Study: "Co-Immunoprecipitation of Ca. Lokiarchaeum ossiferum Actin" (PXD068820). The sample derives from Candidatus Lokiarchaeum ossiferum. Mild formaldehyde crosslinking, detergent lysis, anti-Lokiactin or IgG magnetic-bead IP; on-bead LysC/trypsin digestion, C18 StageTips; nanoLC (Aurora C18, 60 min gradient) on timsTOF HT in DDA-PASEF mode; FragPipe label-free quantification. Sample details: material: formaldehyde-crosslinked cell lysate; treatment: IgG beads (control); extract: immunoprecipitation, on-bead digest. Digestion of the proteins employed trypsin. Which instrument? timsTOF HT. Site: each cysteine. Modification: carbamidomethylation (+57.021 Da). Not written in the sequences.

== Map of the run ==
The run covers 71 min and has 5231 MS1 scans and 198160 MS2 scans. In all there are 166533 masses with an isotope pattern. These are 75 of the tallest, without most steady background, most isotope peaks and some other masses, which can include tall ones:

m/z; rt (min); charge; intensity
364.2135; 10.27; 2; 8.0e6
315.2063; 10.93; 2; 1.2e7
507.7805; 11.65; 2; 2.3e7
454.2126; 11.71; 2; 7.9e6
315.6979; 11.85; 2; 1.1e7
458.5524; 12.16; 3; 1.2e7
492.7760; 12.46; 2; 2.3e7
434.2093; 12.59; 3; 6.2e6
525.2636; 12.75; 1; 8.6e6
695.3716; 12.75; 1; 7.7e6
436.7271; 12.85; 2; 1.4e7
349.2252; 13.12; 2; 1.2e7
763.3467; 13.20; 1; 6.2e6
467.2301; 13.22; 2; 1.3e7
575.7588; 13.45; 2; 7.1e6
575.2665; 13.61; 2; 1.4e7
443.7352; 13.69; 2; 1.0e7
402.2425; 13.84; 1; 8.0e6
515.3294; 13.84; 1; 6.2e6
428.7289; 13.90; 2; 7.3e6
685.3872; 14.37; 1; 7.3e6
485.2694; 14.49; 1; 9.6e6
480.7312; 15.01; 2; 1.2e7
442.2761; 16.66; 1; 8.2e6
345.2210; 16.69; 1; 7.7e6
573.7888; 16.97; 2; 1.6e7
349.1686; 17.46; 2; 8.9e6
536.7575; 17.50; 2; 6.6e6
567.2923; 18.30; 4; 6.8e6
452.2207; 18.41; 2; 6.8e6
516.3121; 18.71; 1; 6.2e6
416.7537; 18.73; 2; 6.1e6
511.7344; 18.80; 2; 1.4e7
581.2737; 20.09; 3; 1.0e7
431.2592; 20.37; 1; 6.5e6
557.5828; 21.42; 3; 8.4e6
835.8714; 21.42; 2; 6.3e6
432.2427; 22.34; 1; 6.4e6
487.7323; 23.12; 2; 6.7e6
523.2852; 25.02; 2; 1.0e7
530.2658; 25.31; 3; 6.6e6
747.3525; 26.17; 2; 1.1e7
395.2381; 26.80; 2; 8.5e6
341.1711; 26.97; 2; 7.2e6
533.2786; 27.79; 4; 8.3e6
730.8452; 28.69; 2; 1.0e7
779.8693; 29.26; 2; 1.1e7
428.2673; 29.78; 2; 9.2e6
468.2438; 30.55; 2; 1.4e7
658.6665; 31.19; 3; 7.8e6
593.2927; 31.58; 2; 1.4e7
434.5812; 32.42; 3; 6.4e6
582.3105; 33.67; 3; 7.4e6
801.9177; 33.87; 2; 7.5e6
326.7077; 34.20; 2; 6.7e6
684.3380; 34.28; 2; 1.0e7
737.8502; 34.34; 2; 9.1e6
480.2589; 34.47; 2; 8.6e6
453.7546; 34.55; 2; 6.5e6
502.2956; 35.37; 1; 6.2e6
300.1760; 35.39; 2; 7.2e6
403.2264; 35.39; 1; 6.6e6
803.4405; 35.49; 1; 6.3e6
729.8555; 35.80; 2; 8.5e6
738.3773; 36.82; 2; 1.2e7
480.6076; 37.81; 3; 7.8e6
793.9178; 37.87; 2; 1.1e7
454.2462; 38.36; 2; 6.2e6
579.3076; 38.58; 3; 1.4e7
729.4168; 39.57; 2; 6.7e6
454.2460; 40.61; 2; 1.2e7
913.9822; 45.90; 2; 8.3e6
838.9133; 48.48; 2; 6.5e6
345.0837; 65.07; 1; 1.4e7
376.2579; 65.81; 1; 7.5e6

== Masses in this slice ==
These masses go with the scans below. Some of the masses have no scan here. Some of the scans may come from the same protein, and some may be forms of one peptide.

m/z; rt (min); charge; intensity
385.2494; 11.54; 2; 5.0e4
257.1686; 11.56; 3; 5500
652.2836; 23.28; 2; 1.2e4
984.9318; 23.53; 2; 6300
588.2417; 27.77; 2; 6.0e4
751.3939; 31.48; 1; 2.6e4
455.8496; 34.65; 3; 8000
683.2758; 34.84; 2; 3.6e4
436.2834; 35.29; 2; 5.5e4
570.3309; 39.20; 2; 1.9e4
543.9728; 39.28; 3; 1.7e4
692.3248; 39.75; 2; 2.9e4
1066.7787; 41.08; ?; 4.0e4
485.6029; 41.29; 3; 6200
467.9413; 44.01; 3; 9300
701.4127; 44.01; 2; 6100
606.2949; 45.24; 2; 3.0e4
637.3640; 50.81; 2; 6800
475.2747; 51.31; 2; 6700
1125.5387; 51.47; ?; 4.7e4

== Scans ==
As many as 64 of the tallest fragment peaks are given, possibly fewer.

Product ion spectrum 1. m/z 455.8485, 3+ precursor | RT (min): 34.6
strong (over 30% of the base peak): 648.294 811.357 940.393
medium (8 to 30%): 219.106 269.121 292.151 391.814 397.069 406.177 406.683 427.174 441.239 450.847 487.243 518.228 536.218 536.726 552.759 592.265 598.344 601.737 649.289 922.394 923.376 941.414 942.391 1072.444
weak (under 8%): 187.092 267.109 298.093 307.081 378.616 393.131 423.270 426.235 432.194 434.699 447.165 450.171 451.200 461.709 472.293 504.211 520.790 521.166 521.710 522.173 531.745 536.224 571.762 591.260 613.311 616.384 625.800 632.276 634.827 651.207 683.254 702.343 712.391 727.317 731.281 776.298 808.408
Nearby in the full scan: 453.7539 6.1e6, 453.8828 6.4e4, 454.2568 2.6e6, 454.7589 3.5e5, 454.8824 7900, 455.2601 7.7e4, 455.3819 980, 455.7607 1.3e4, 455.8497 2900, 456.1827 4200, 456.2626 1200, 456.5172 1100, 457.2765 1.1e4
Peptide matches:
#1 YMMEYGFCHK - secure, 99%
From: L-erythro-3,5-diaminohexanoate dehydrogenase N-terminal domain-containing protein (NEF87_002591, A0ABY6HUP6)
Fragment ions: 591.260 is y4; 648.294 is y5; 811.357 is y6; 406.177 is y6++; 940.393 is y7; 536.224 is y8++; 601.737 is y9++; 427.174 is y3-NH3; 922.394 is y7-H2O; 923.376 is y7-NH3; 450.171 is parent-NH3+++; 298.093 is internal CH; 406.683 is y6++ isotope

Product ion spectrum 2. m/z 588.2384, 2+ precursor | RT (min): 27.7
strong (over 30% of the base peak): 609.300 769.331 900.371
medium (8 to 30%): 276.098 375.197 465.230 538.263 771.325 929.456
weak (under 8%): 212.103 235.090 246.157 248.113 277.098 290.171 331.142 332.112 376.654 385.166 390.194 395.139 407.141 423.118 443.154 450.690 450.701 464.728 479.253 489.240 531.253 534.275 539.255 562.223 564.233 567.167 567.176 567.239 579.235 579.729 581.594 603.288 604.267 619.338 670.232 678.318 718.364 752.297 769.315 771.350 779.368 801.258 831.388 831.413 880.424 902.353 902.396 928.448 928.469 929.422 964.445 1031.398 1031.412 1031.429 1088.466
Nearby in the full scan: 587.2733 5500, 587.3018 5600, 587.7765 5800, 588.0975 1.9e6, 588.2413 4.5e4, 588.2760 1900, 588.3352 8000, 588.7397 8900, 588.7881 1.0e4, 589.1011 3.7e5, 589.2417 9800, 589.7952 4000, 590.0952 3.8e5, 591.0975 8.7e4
Peptide matches:
#1 SGMMCAYEAR - secure, 99%
From: L-erythro-3,5-diaminohexanoate dehydrogenase N-terminal domain-containing protein (NEF87_002591, A0ABY6HUP6)
Fragment ions: 246.157 is y2; 375.197 is y3; 538.263 is y4; 609.300 is y5; 769.331 is y6; 385.166 is y6++; 900.371 is y7; 450.690 is y7++; 1031.412 is y8; 276.098 is b3; 407.141 is b4; 567.176 is b5; 752.297 is y6-NH3; 376.654 is y6-NH3++; 579.235 is parent-H2O++; 579.729 is parent-NH3++; 395.139 is internal CAY; 423.118 is internal MMC

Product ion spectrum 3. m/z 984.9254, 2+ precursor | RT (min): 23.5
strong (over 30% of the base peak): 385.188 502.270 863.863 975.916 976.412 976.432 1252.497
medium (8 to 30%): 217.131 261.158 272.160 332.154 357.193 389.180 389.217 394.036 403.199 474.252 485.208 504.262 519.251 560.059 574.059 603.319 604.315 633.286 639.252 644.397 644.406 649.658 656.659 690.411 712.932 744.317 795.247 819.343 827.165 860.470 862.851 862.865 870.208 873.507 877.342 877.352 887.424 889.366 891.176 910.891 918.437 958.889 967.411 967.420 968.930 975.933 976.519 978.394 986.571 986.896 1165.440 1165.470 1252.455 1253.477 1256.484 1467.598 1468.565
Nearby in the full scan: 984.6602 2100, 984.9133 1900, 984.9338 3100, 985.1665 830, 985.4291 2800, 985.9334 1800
Peptide matches:
#1 MISAVTNSNSSEDDEQNK - secure, 99%
From: MPN domain-containing protein (NEF87_000841, A0ABY6HMB3)
Fragment ions: 261.158 is y2; 389.217 is y3; 633.286 is y5; 877.352 is y7; 1165.470 is y10; 1252.497 is y11; 1467.598 is y13; 819.343 is y15++; 862.865 is y16++; 403.199 is b4; 502.270 is b5; 603.319 is b6; 918.437 is b9; 910.891 is y17-NH3++; 385.188 is b4-H2O; 975.916 is parent-H2O++; 976.412 is parent-NH3++; 272.160 is internal ISA

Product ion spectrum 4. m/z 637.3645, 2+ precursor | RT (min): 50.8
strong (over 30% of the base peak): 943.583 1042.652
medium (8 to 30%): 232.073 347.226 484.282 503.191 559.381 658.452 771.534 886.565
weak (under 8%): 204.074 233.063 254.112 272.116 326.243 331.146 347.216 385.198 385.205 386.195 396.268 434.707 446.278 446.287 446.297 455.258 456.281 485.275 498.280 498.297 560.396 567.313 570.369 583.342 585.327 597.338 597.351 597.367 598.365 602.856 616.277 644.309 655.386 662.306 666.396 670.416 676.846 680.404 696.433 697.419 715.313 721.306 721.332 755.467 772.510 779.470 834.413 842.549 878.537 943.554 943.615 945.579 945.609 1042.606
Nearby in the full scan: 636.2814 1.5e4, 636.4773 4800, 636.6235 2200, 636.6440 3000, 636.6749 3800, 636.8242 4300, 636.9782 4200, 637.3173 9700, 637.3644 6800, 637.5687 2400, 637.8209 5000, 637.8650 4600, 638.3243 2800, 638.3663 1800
Peptide matches:
#1 ACVGDLVIVSIK - secure, 99%
From: Large ribosomal subunit protein uL14 (rpl14, A0ABY6HUT2)
Fragment ions: 347.226 is y3; 446.297 is y4; 559.381 is y5; 658.452 is y6; 771.534 is y7; 886.565 is y8; 943.583 is y9; 1042.652 is y10; 232.073 is b2; 331.146 is b3; 503.191 is b5; 616.277 is b6; 326.243 is internal LVI

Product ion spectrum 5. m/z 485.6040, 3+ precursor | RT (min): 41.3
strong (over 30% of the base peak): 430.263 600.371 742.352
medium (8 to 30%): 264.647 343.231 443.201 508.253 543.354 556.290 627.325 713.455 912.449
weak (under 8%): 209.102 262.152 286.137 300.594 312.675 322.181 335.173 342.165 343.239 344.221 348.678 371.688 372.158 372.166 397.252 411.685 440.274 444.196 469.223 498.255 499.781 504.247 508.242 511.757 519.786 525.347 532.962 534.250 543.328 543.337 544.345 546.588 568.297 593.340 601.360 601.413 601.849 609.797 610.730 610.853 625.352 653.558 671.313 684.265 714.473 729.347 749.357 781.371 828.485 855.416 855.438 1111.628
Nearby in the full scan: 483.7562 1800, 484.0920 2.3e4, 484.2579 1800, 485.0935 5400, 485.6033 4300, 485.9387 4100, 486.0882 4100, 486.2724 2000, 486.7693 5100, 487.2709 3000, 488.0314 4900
Peptide matches:
#1 AYHAIADLGISPVK - secure, 99%
From: Elongation factor Tu (NEF87_003365, A0ABY6HU81)
Fragment ions: 343.231 is y3; 430.263 is y4; 543.354 is y5; 600.371 is y6; 713.455 is y7; 828.485 is y8; 610.853 is y12++; 372.166 is b3; 443.201 is b4; 556.290 is b5; 627.325 is b6; 742.352 is b7; 855.438 is b8; 912.449 is b9; 525.347 is y5-H2O; 601.849 is y12-H2O++; 209.102 is internal HA

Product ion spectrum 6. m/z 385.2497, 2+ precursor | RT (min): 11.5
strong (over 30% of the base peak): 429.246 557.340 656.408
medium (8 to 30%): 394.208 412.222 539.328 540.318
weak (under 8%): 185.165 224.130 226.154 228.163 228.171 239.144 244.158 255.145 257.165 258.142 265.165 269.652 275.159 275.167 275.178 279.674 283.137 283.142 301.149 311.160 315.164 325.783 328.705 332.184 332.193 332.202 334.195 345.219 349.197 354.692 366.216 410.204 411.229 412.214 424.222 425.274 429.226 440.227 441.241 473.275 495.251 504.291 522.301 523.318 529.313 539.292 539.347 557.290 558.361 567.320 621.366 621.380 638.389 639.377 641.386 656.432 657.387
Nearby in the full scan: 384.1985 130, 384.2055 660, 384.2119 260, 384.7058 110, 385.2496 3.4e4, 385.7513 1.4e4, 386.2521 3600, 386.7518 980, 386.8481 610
Peptide matches:
#1 LVKPGQK - secure, 99%
From: L-erythro-3,5-diaminohexanoate dehydrogenase N-terminal domain-containing protein (NEF87_002591, A0ABY6HUP6)
Fragment ions: 275.167 is y2; 332.193 is y3; 429.246 is y4; 557.340 is y5; 656.408 is y6; 328.705 is y6++; 258.142 is y2-NH3; 315.164 is y3-NH3; 412.222 is y4-NH3; 540.318 is y5-NH3; 639.377 is y6-NH3; 185.165 is a2; 226.154 is internal KP; 228.171 is internal VK; 283.137 is internal PGQ

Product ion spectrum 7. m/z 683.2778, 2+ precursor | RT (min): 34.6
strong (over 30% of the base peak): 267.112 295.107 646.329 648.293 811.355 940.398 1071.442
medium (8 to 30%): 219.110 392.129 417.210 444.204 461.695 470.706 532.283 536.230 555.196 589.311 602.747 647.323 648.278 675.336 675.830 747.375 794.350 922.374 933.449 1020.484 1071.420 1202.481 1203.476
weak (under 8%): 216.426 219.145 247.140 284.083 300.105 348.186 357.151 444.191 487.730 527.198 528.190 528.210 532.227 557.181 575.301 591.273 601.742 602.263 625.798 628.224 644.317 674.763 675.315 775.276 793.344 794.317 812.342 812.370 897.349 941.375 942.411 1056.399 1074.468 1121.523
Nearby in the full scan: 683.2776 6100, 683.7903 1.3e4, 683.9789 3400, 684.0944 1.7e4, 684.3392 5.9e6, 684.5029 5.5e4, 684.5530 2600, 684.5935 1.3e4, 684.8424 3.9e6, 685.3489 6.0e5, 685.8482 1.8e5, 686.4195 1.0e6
The same neutral mass as scan 1, at another charge and at about the same time. Recurring here: that scan's y4, y5, y6, y7, y8++ and y9++.
Peptide matches:
#1 YMMEYGFCHK - secure, 99%
From: L-erythro-3,5-diaminohexanoate dehydrogenase N-terminal domain-containing protein (NEF87_002591, A0ABY6HUP6)
Fragment ions: 444.204 is y3; 591.273 is y4; 648.293 is y5; 811.355 is y6; 940.398 is y7; 470.706 is y7++; 1071.442 is y8; 536.230 is y8++; 1202.481 is y9; 601.742 is y9++; 295.107 is b2; 555.196 is b4; 775.276 is b6; 794.317 is y6-NH3; 922.374 is y7-H2O; 461.695 is y7-H2O++; 267.112 is a2; 527.198 is a4; 674.763 is parent-NH3++; 392.129 is internal MME; 528.190 is internal YGFC; 1203.476 is y9 isotope

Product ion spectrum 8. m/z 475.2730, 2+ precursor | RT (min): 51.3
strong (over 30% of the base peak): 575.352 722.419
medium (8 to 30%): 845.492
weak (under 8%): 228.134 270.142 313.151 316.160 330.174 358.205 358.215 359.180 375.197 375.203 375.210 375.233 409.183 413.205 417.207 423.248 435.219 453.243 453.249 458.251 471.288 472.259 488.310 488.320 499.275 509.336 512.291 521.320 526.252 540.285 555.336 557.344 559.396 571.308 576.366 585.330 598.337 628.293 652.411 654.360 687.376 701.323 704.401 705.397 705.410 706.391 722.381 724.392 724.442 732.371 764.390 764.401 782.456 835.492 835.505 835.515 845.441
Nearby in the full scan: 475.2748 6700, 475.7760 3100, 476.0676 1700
Peptide matches:
#1 NLFLSISR - uncertain, 45%
From: ATP-dependent RecD-like DNA helicase (NEF87_000944, A0ABY6HQ11), if the peptide is right
Fragment ions: 375.233 is y3; 575.352 is y5; 722.419 is y6; 835.505 is y7; 228.134 is b2; 375.203 is b3; 358.205 is y3-NH3; 557.344 is y5-H2O; 705.397 is y6-NH3

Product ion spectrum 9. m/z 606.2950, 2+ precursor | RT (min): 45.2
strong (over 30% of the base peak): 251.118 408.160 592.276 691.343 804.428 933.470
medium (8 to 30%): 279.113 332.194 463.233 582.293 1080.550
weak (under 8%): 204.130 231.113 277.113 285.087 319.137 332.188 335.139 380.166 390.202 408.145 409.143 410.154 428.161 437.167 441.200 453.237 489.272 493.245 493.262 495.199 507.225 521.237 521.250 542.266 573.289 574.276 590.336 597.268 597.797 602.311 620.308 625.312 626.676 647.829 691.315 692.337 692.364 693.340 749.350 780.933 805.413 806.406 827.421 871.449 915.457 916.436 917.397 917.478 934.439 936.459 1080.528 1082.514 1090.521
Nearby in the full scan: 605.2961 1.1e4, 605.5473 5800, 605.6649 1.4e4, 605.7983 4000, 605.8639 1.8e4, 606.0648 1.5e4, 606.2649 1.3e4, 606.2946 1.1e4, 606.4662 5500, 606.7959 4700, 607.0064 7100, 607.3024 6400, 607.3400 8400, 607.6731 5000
Peptide matches:
#1 MFEIVEMQGK - secure, 99%
From: L-erythro-3,5-diaminohexanoate dehydrogenase N-terminal domain-containing protein (NEF87_002591, A0ABY6HUP6)
Fragment ions: 332.194 is y3; 463.233 is y4; 592.276 is y5; 691.343 is y6; 804.428 is y7; 933.470 is y8; 1080.550 is y9; 279.113 is b2; 408.160 is b3; 521.237 is b4; 620.308 is b5; 749.350 is b6; 574.276 is y5-H2O; 915.457 is y8-H2O; 916.436 is y8-NH3; 602.311 is b5-H2O; 251.118 is a2; 380.166 is a3; 493.245 is a4; 390.202 is internal FEI; 489.272 is internal FEIV

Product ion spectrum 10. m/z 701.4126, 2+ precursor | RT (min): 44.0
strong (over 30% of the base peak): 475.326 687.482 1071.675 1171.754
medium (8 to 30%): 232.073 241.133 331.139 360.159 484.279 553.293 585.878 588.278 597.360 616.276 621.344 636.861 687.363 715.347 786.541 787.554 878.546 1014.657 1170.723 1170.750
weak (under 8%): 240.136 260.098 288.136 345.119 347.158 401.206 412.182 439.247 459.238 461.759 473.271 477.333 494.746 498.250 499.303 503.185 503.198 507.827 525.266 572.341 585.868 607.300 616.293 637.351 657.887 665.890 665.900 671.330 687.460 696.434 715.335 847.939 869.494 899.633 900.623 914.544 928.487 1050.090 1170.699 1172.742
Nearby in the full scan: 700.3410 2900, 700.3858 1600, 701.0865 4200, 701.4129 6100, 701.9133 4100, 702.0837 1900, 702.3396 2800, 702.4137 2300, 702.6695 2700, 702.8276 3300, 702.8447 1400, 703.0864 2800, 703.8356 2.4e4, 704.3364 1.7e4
Relative to scan 4, this peptide measures about 128.10 Da heavier. The peaks in common include scan 4's b2, b3, b5 and b6. Moved by the same mass: scan 4's y3 to 475.326 (y4 here), y5 to 687.482 (y6 here), y6 to 786.541 (y7 here), y7 to 899.633 (y8 here), y8 to 1014.657 (y9 here).
Peptide matches:
#1 ACVGDLVIVSIKK - secure, 99%
From: Large ribosomal subunit protein uL14 (rpl14, A0ABY6HUT2)
Fragment ions: 475.326 is y4; 687.482 is y6; 786.541 is y7; 899.633 is y8; 1014.657 is y9; 507.827 is y9++; 1071.675 is y10; 1170.750 is y11; 585.878 is y11++; 665.890 is y12++; 232.073 is b2; 331.139 is b3; 503.198 is b5; 616.276 is b6; 715.347 is b7; 588.278 is a6; 1171.754 is y11 isotope

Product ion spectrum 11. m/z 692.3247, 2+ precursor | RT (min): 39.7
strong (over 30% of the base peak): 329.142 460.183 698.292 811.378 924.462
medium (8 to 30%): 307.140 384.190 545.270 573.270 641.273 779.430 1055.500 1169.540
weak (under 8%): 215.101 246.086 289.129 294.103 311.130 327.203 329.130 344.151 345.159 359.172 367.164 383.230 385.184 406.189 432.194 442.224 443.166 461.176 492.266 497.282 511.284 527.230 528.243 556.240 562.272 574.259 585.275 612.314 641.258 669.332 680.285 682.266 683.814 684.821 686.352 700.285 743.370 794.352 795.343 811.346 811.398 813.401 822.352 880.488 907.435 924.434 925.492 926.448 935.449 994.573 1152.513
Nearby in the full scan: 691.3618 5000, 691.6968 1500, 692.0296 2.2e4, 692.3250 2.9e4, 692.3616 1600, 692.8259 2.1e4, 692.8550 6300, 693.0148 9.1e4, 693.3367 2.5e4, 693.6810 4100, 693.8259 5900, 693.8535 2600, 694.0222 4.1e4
Peptide matches:
#1 DVNMIIGNGYCK - secure, 99%
From: L-erythro-3,5-diaminohexanoate dehydrogenase N-terminal domain-containing protein (NEF87_002591, A0ABY6HUP6)
Fragment ions: 307.140 is y2; 527.230 is y4; 641.273 is y5; 698.292 is y6; 811.378 is y7; 406.189 is y7++; 924.462 is y8; 1055.500 is y9; 1169.540 is y10; 585.275 is y10++; 215.101 is b2; 329.142 is b3; 460.183 is b4; 573.270 is b5; 686.352 is b6; 743.370 is b7; 794.352 is y7-NH3; 907.435 is y8-NH3; 1152.513 is y10-NH3; 311.130 is b3-H2O; 443.166 is b4-NH3; 556.240 is b5-NH3; 669.332 is b6-NH3; 545.270 is a5; 683.814 is parent-NH3++; 345.159 is internal VNM; 359.172 is internal NMI

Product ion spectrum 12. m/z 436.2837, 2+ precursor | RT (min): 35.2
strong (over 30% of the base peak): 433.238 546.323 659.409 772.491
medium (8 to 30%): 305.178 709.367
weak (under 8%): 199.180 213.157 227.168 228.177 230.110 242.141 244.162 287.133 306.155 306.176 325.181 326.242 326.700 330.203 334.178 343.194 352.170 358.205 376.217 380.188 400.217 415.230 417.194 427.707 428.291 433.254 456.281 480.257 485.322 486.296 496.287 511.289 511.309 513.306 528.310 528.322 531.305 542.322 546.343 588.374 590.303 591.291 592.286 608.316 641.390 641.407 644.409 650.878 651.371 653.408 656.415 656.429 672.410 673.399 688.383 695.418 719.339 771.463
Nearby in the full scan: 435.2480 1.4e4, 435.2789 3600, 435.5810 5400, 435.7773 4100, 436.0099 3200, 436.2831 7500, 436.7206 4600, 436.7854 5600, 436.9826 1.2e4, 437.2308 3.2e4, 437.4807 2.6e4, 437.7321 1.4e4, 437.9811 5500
Peptide matches:
#1 VLILGATGK - secure, 99%
From: L-erythro-3,5-diaminohexanoate dehydrogenase N-terminal domain-containing protein (NEF87_002591, A0ABY6HUP6)
Fragment ions: 305.178 is y3; 376.217 is y4; 433.238 is y5; 546.323 is y6; 659.409 is y7; 330.203 is y7++; 772.491 is y8; 213.157 is b2; 326.242 is b3; 358.205 is y4-H2O; 415.230 is y5-H2O; 528.310 is y6-H2O; 641.390 is y7-H2O; 230.110 is internal GAT; 287.133 is internal GATG; 343.194 is internal LGAT

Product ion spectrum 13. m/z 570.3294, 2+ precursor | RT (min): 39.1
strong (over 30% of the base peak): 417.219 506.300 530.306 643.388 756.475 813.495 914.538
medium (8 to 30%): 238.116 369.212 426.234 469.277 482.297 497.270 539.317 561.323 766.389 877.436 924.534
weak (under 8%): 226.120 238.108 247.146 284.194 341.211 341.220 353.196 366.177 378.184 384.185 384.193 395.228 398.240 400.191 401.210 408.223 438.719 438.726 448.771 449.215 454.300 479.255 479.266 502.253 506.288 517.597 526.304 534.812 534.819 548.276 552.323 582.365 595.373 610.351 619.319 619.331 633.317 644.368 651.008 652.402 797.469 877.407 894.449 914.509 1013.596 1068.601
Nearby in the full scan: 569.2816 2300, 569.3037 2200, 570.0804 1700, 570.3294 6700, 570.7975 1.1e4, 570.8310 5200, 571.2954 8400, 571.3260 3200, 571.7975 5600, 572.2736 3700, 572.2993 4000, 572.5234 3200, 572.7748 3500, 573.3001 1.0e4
Peptide matches:
#1 AGPTGLILGNAR - secure, 99%
From: L-erythro-3,5-diaminohexanoate dehydrogenase N-terminal domain-containing protein (NEF87_002591, A0ABY6HUP6)
Fragment ions: 417.219 is y4; 530.306 is y5; 643.388 is y6; 756.475 is y7; 813.495 is y8; 914.538 is y9; 506.300 is y10++; 1068.601 is y11; 534.812 is y11++; 226.120 is b3; 384.185 is b5; 497.270 is b6; 610.351 is b7; 400.191 is y4-NH3; 448.771 is y9-H2O++; 526.304 is y11-NH3++; 366.177 is b5-H2O; 479.266 is b6-H2O; 469.277 is a6; 561.323 is parent-H2O++; 284.194 is internal GLI; 369.212 is internal PTGL; 398.240 is internal ILGN; 482.297 is internal PTGLI

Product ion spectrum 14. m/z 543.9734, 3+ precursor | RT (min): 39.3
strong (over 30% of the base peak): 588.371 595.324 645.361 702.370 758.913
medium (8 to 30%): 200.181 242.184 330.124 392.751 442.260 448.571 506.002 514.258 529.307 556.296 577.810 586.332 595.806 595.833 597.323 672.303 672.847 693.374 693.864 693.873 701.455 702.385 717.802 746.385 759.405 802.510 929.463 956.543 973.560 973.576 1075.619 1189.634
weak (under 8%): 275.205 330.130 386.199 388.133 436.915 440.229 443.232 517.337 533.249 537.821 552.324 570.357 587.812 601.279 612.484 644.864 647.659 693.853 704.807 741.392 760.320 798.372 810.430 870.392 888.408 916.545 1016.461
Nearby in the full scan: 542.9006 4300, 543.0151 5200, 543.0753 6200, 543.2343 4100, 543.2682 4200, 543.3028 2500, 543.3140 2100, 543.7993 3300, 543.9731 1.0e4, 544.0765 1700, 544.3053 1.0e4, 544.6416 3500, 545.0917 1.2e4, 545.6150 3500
Peptide matches:
#1 LIDVDTGNTIAEIKK - secure, 99%
From: Ubiquitin-like domain-containing protein (NEF87_002374, A0ABY6HRF6)
Fragment ions: 275.205 is y2; 517.337 is y4; 588.371 is y5; 701.455 is y6; 802.510 is y7; 916.545 is y8; 973.560 is y9; 537.821 is y10++; 1189.634 is y11; 595.324 is y11++; 644.864 is y12++; 702.370 is y13++; 758.913 is y14++; 556.296 is b5; 929.463 is b9; 570.357 is y5-H2O; 392.751 is y7-H2O++; 956.543 is y9-NH3; 529.307 is y10-NH3++; 693.374 is y13-H2O++; 693.864 is y13-NH3++; 242.184 is internal IK; 330.130 is internal DVD; 693.873 is y13-H2O++ isotope

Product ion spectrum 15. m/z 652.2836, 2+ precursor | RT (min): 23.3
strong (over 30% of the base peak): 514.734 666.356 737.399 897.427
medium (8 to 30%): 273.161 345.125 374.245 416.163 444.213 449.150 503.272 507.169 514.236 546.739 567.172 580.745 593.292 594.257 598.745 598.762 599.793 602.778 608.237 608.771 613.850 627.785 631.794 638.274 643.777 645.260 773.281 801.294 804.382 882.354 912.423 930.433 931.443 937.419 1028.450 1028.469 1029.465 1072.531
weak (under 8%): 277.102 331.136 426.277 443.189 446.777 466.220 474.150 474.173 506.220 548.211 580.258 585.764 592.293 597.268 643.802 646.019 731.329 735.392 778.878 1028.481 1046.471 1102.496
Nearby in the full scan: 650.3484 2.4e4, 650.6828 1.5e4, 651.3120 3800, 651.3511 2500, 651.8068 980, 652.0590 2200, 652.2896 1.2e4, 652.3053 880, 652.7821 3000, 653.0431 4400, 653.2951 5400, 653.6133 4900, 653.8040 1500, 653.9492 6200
Compared with scan 2, the neutral mass is about 128.09 Da heavier. The peaks in common include scan 2's b5. Shifted by that mass: scan 2's y2 to 374.245 (y3 here), y4 to 666.356 (y5 here), y5 to 737.399 (y6 here), y6 to 897.427 (y7 here), y7 to 1028.469 (y8 here).
Peptide matches:
#1 SGMMCAYEARK - secure, 99%
From: L-erythro-3,5-diaminohexanoate dehydrogenase N-terminal domain-containing protein (NEF87_002591, A0ABY6HUP6)
Fragment ions: 374.245 is y3; 666.356 is y5; 737.399 is y6; 897.427 is y7; 1028.469 is y8; 514.734 is y8++; 580.258 is y9++; 608.771 is y10++; 567.172 is b5; 506.220 is y8-NH3++; 643.777 is parent-NH3++

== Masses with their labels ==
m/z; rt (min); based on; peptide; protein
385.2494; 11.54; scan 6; LVKPGQK; L-erythro-3,5-diaminohexanoate dehydrogenase N-terminal domain-containing protein (A0ABY6HUP6)
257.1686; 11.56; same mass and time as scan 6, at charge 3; LVKPGQK; L-erythro-3,5-diaminohexanoate dehydrogenase N-terminal domain-containing protein (A0ABY6HUP6)
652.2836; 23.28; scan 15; SGMMCAYEARK; L-erythro-3,5-diaminohexanoate dehydrogenase N-terminal domain-containing protein (A0ABY6HUP6)
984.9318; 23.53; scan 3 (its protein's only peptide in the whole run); MISAVTNSNSSEDDEQNK; MPN domain-containing protein (A0ABY6HMB3) (rests on one peptide)
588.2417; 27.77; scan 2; SGMMCAYEAR; L-erythro-3,5-diaminohexanoate dehydrogenase N-terminal domain-containing protein (A0ABY6HUP6)
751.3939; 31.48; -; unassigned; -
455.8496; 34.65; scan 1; YMMEYGFCHK; L-erythro-3,5-diaminohexanoate dehydrogenase N-terminal domain-containing protein (A0ABY6HUP6)
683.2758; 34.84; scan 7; YMMEYGFCHK; L-erythro-3,5-diaminohexanoate dehydrogenase N-terminal domain-containing protein (A0ABY6HUP6)
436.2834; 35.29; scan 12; VLILGATGK; L-erythro-3,5-diaminohexanoate dehydrogenase N-terminal domain-containing protein (A0ABY6HUP6)
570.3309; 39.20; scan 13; AGPTGLILGNAR; L-erythro-3,5-diaminohexanoate dehydrogenase N-terminal domain-containing protein (A0ABY6HUP6)
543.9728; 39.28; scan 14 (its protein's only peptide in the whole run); LIDVDTGNTIAEIKK; Ubiquitin-like domain-containing protein (A0ABY6HRF6) (rests on one peptide)
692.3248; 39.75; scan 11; DVNMIIGNGYCK; L-erythro-3,5-diaminohexanoate dehydrogenase N-terminal domain-containing protein (A0ABY6HUP6)
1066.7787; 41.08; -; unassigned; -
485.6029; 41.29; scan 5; AYHAIADLGISPVK; Elongation factor Tu (A0ABY6HU81)
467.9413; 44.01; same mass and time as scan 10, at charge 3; ACVGDLVIVSIKK; rpl14
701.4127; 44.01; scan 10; ACVGDLVIVSIKK; rpl14
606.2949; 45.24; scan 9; MFEIVEMQGK; L-erythro-3,5-diaminohexanoate dehydrogenase N-terminal domain-containing protein (A0ABY6HUP6)
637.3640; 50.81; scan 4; ACVGDLVIVSIK; rpl14
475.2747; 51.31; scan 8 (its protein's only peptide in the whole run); NLFLSISR (only a guess); ATP-dependent RecD-like DNA helicase (A0ABY6HQ11), if the peptide is right (rests on one peptide)
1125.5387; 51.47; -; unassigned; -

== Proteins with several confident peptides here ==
- Scans 1, 2, 6, 7, 9, 11, 12, 13 and 15: 8 peptides of L-erythro-3,5-diaminohexanoate dehydrogenase N-terminal domain-containing protein (NEF87_002591, A0ABY6HUP6). These scans cover residues 70-79, 182-208, 210-221, 228-237 and 310-321 of its 346 residues.
- Scans 4 and 10: 2 peptides of Large ribosomal subunit protein uL14 (rpl14, A0ABY6HUT2). These scans cover residues 57-69 of its 142 residues.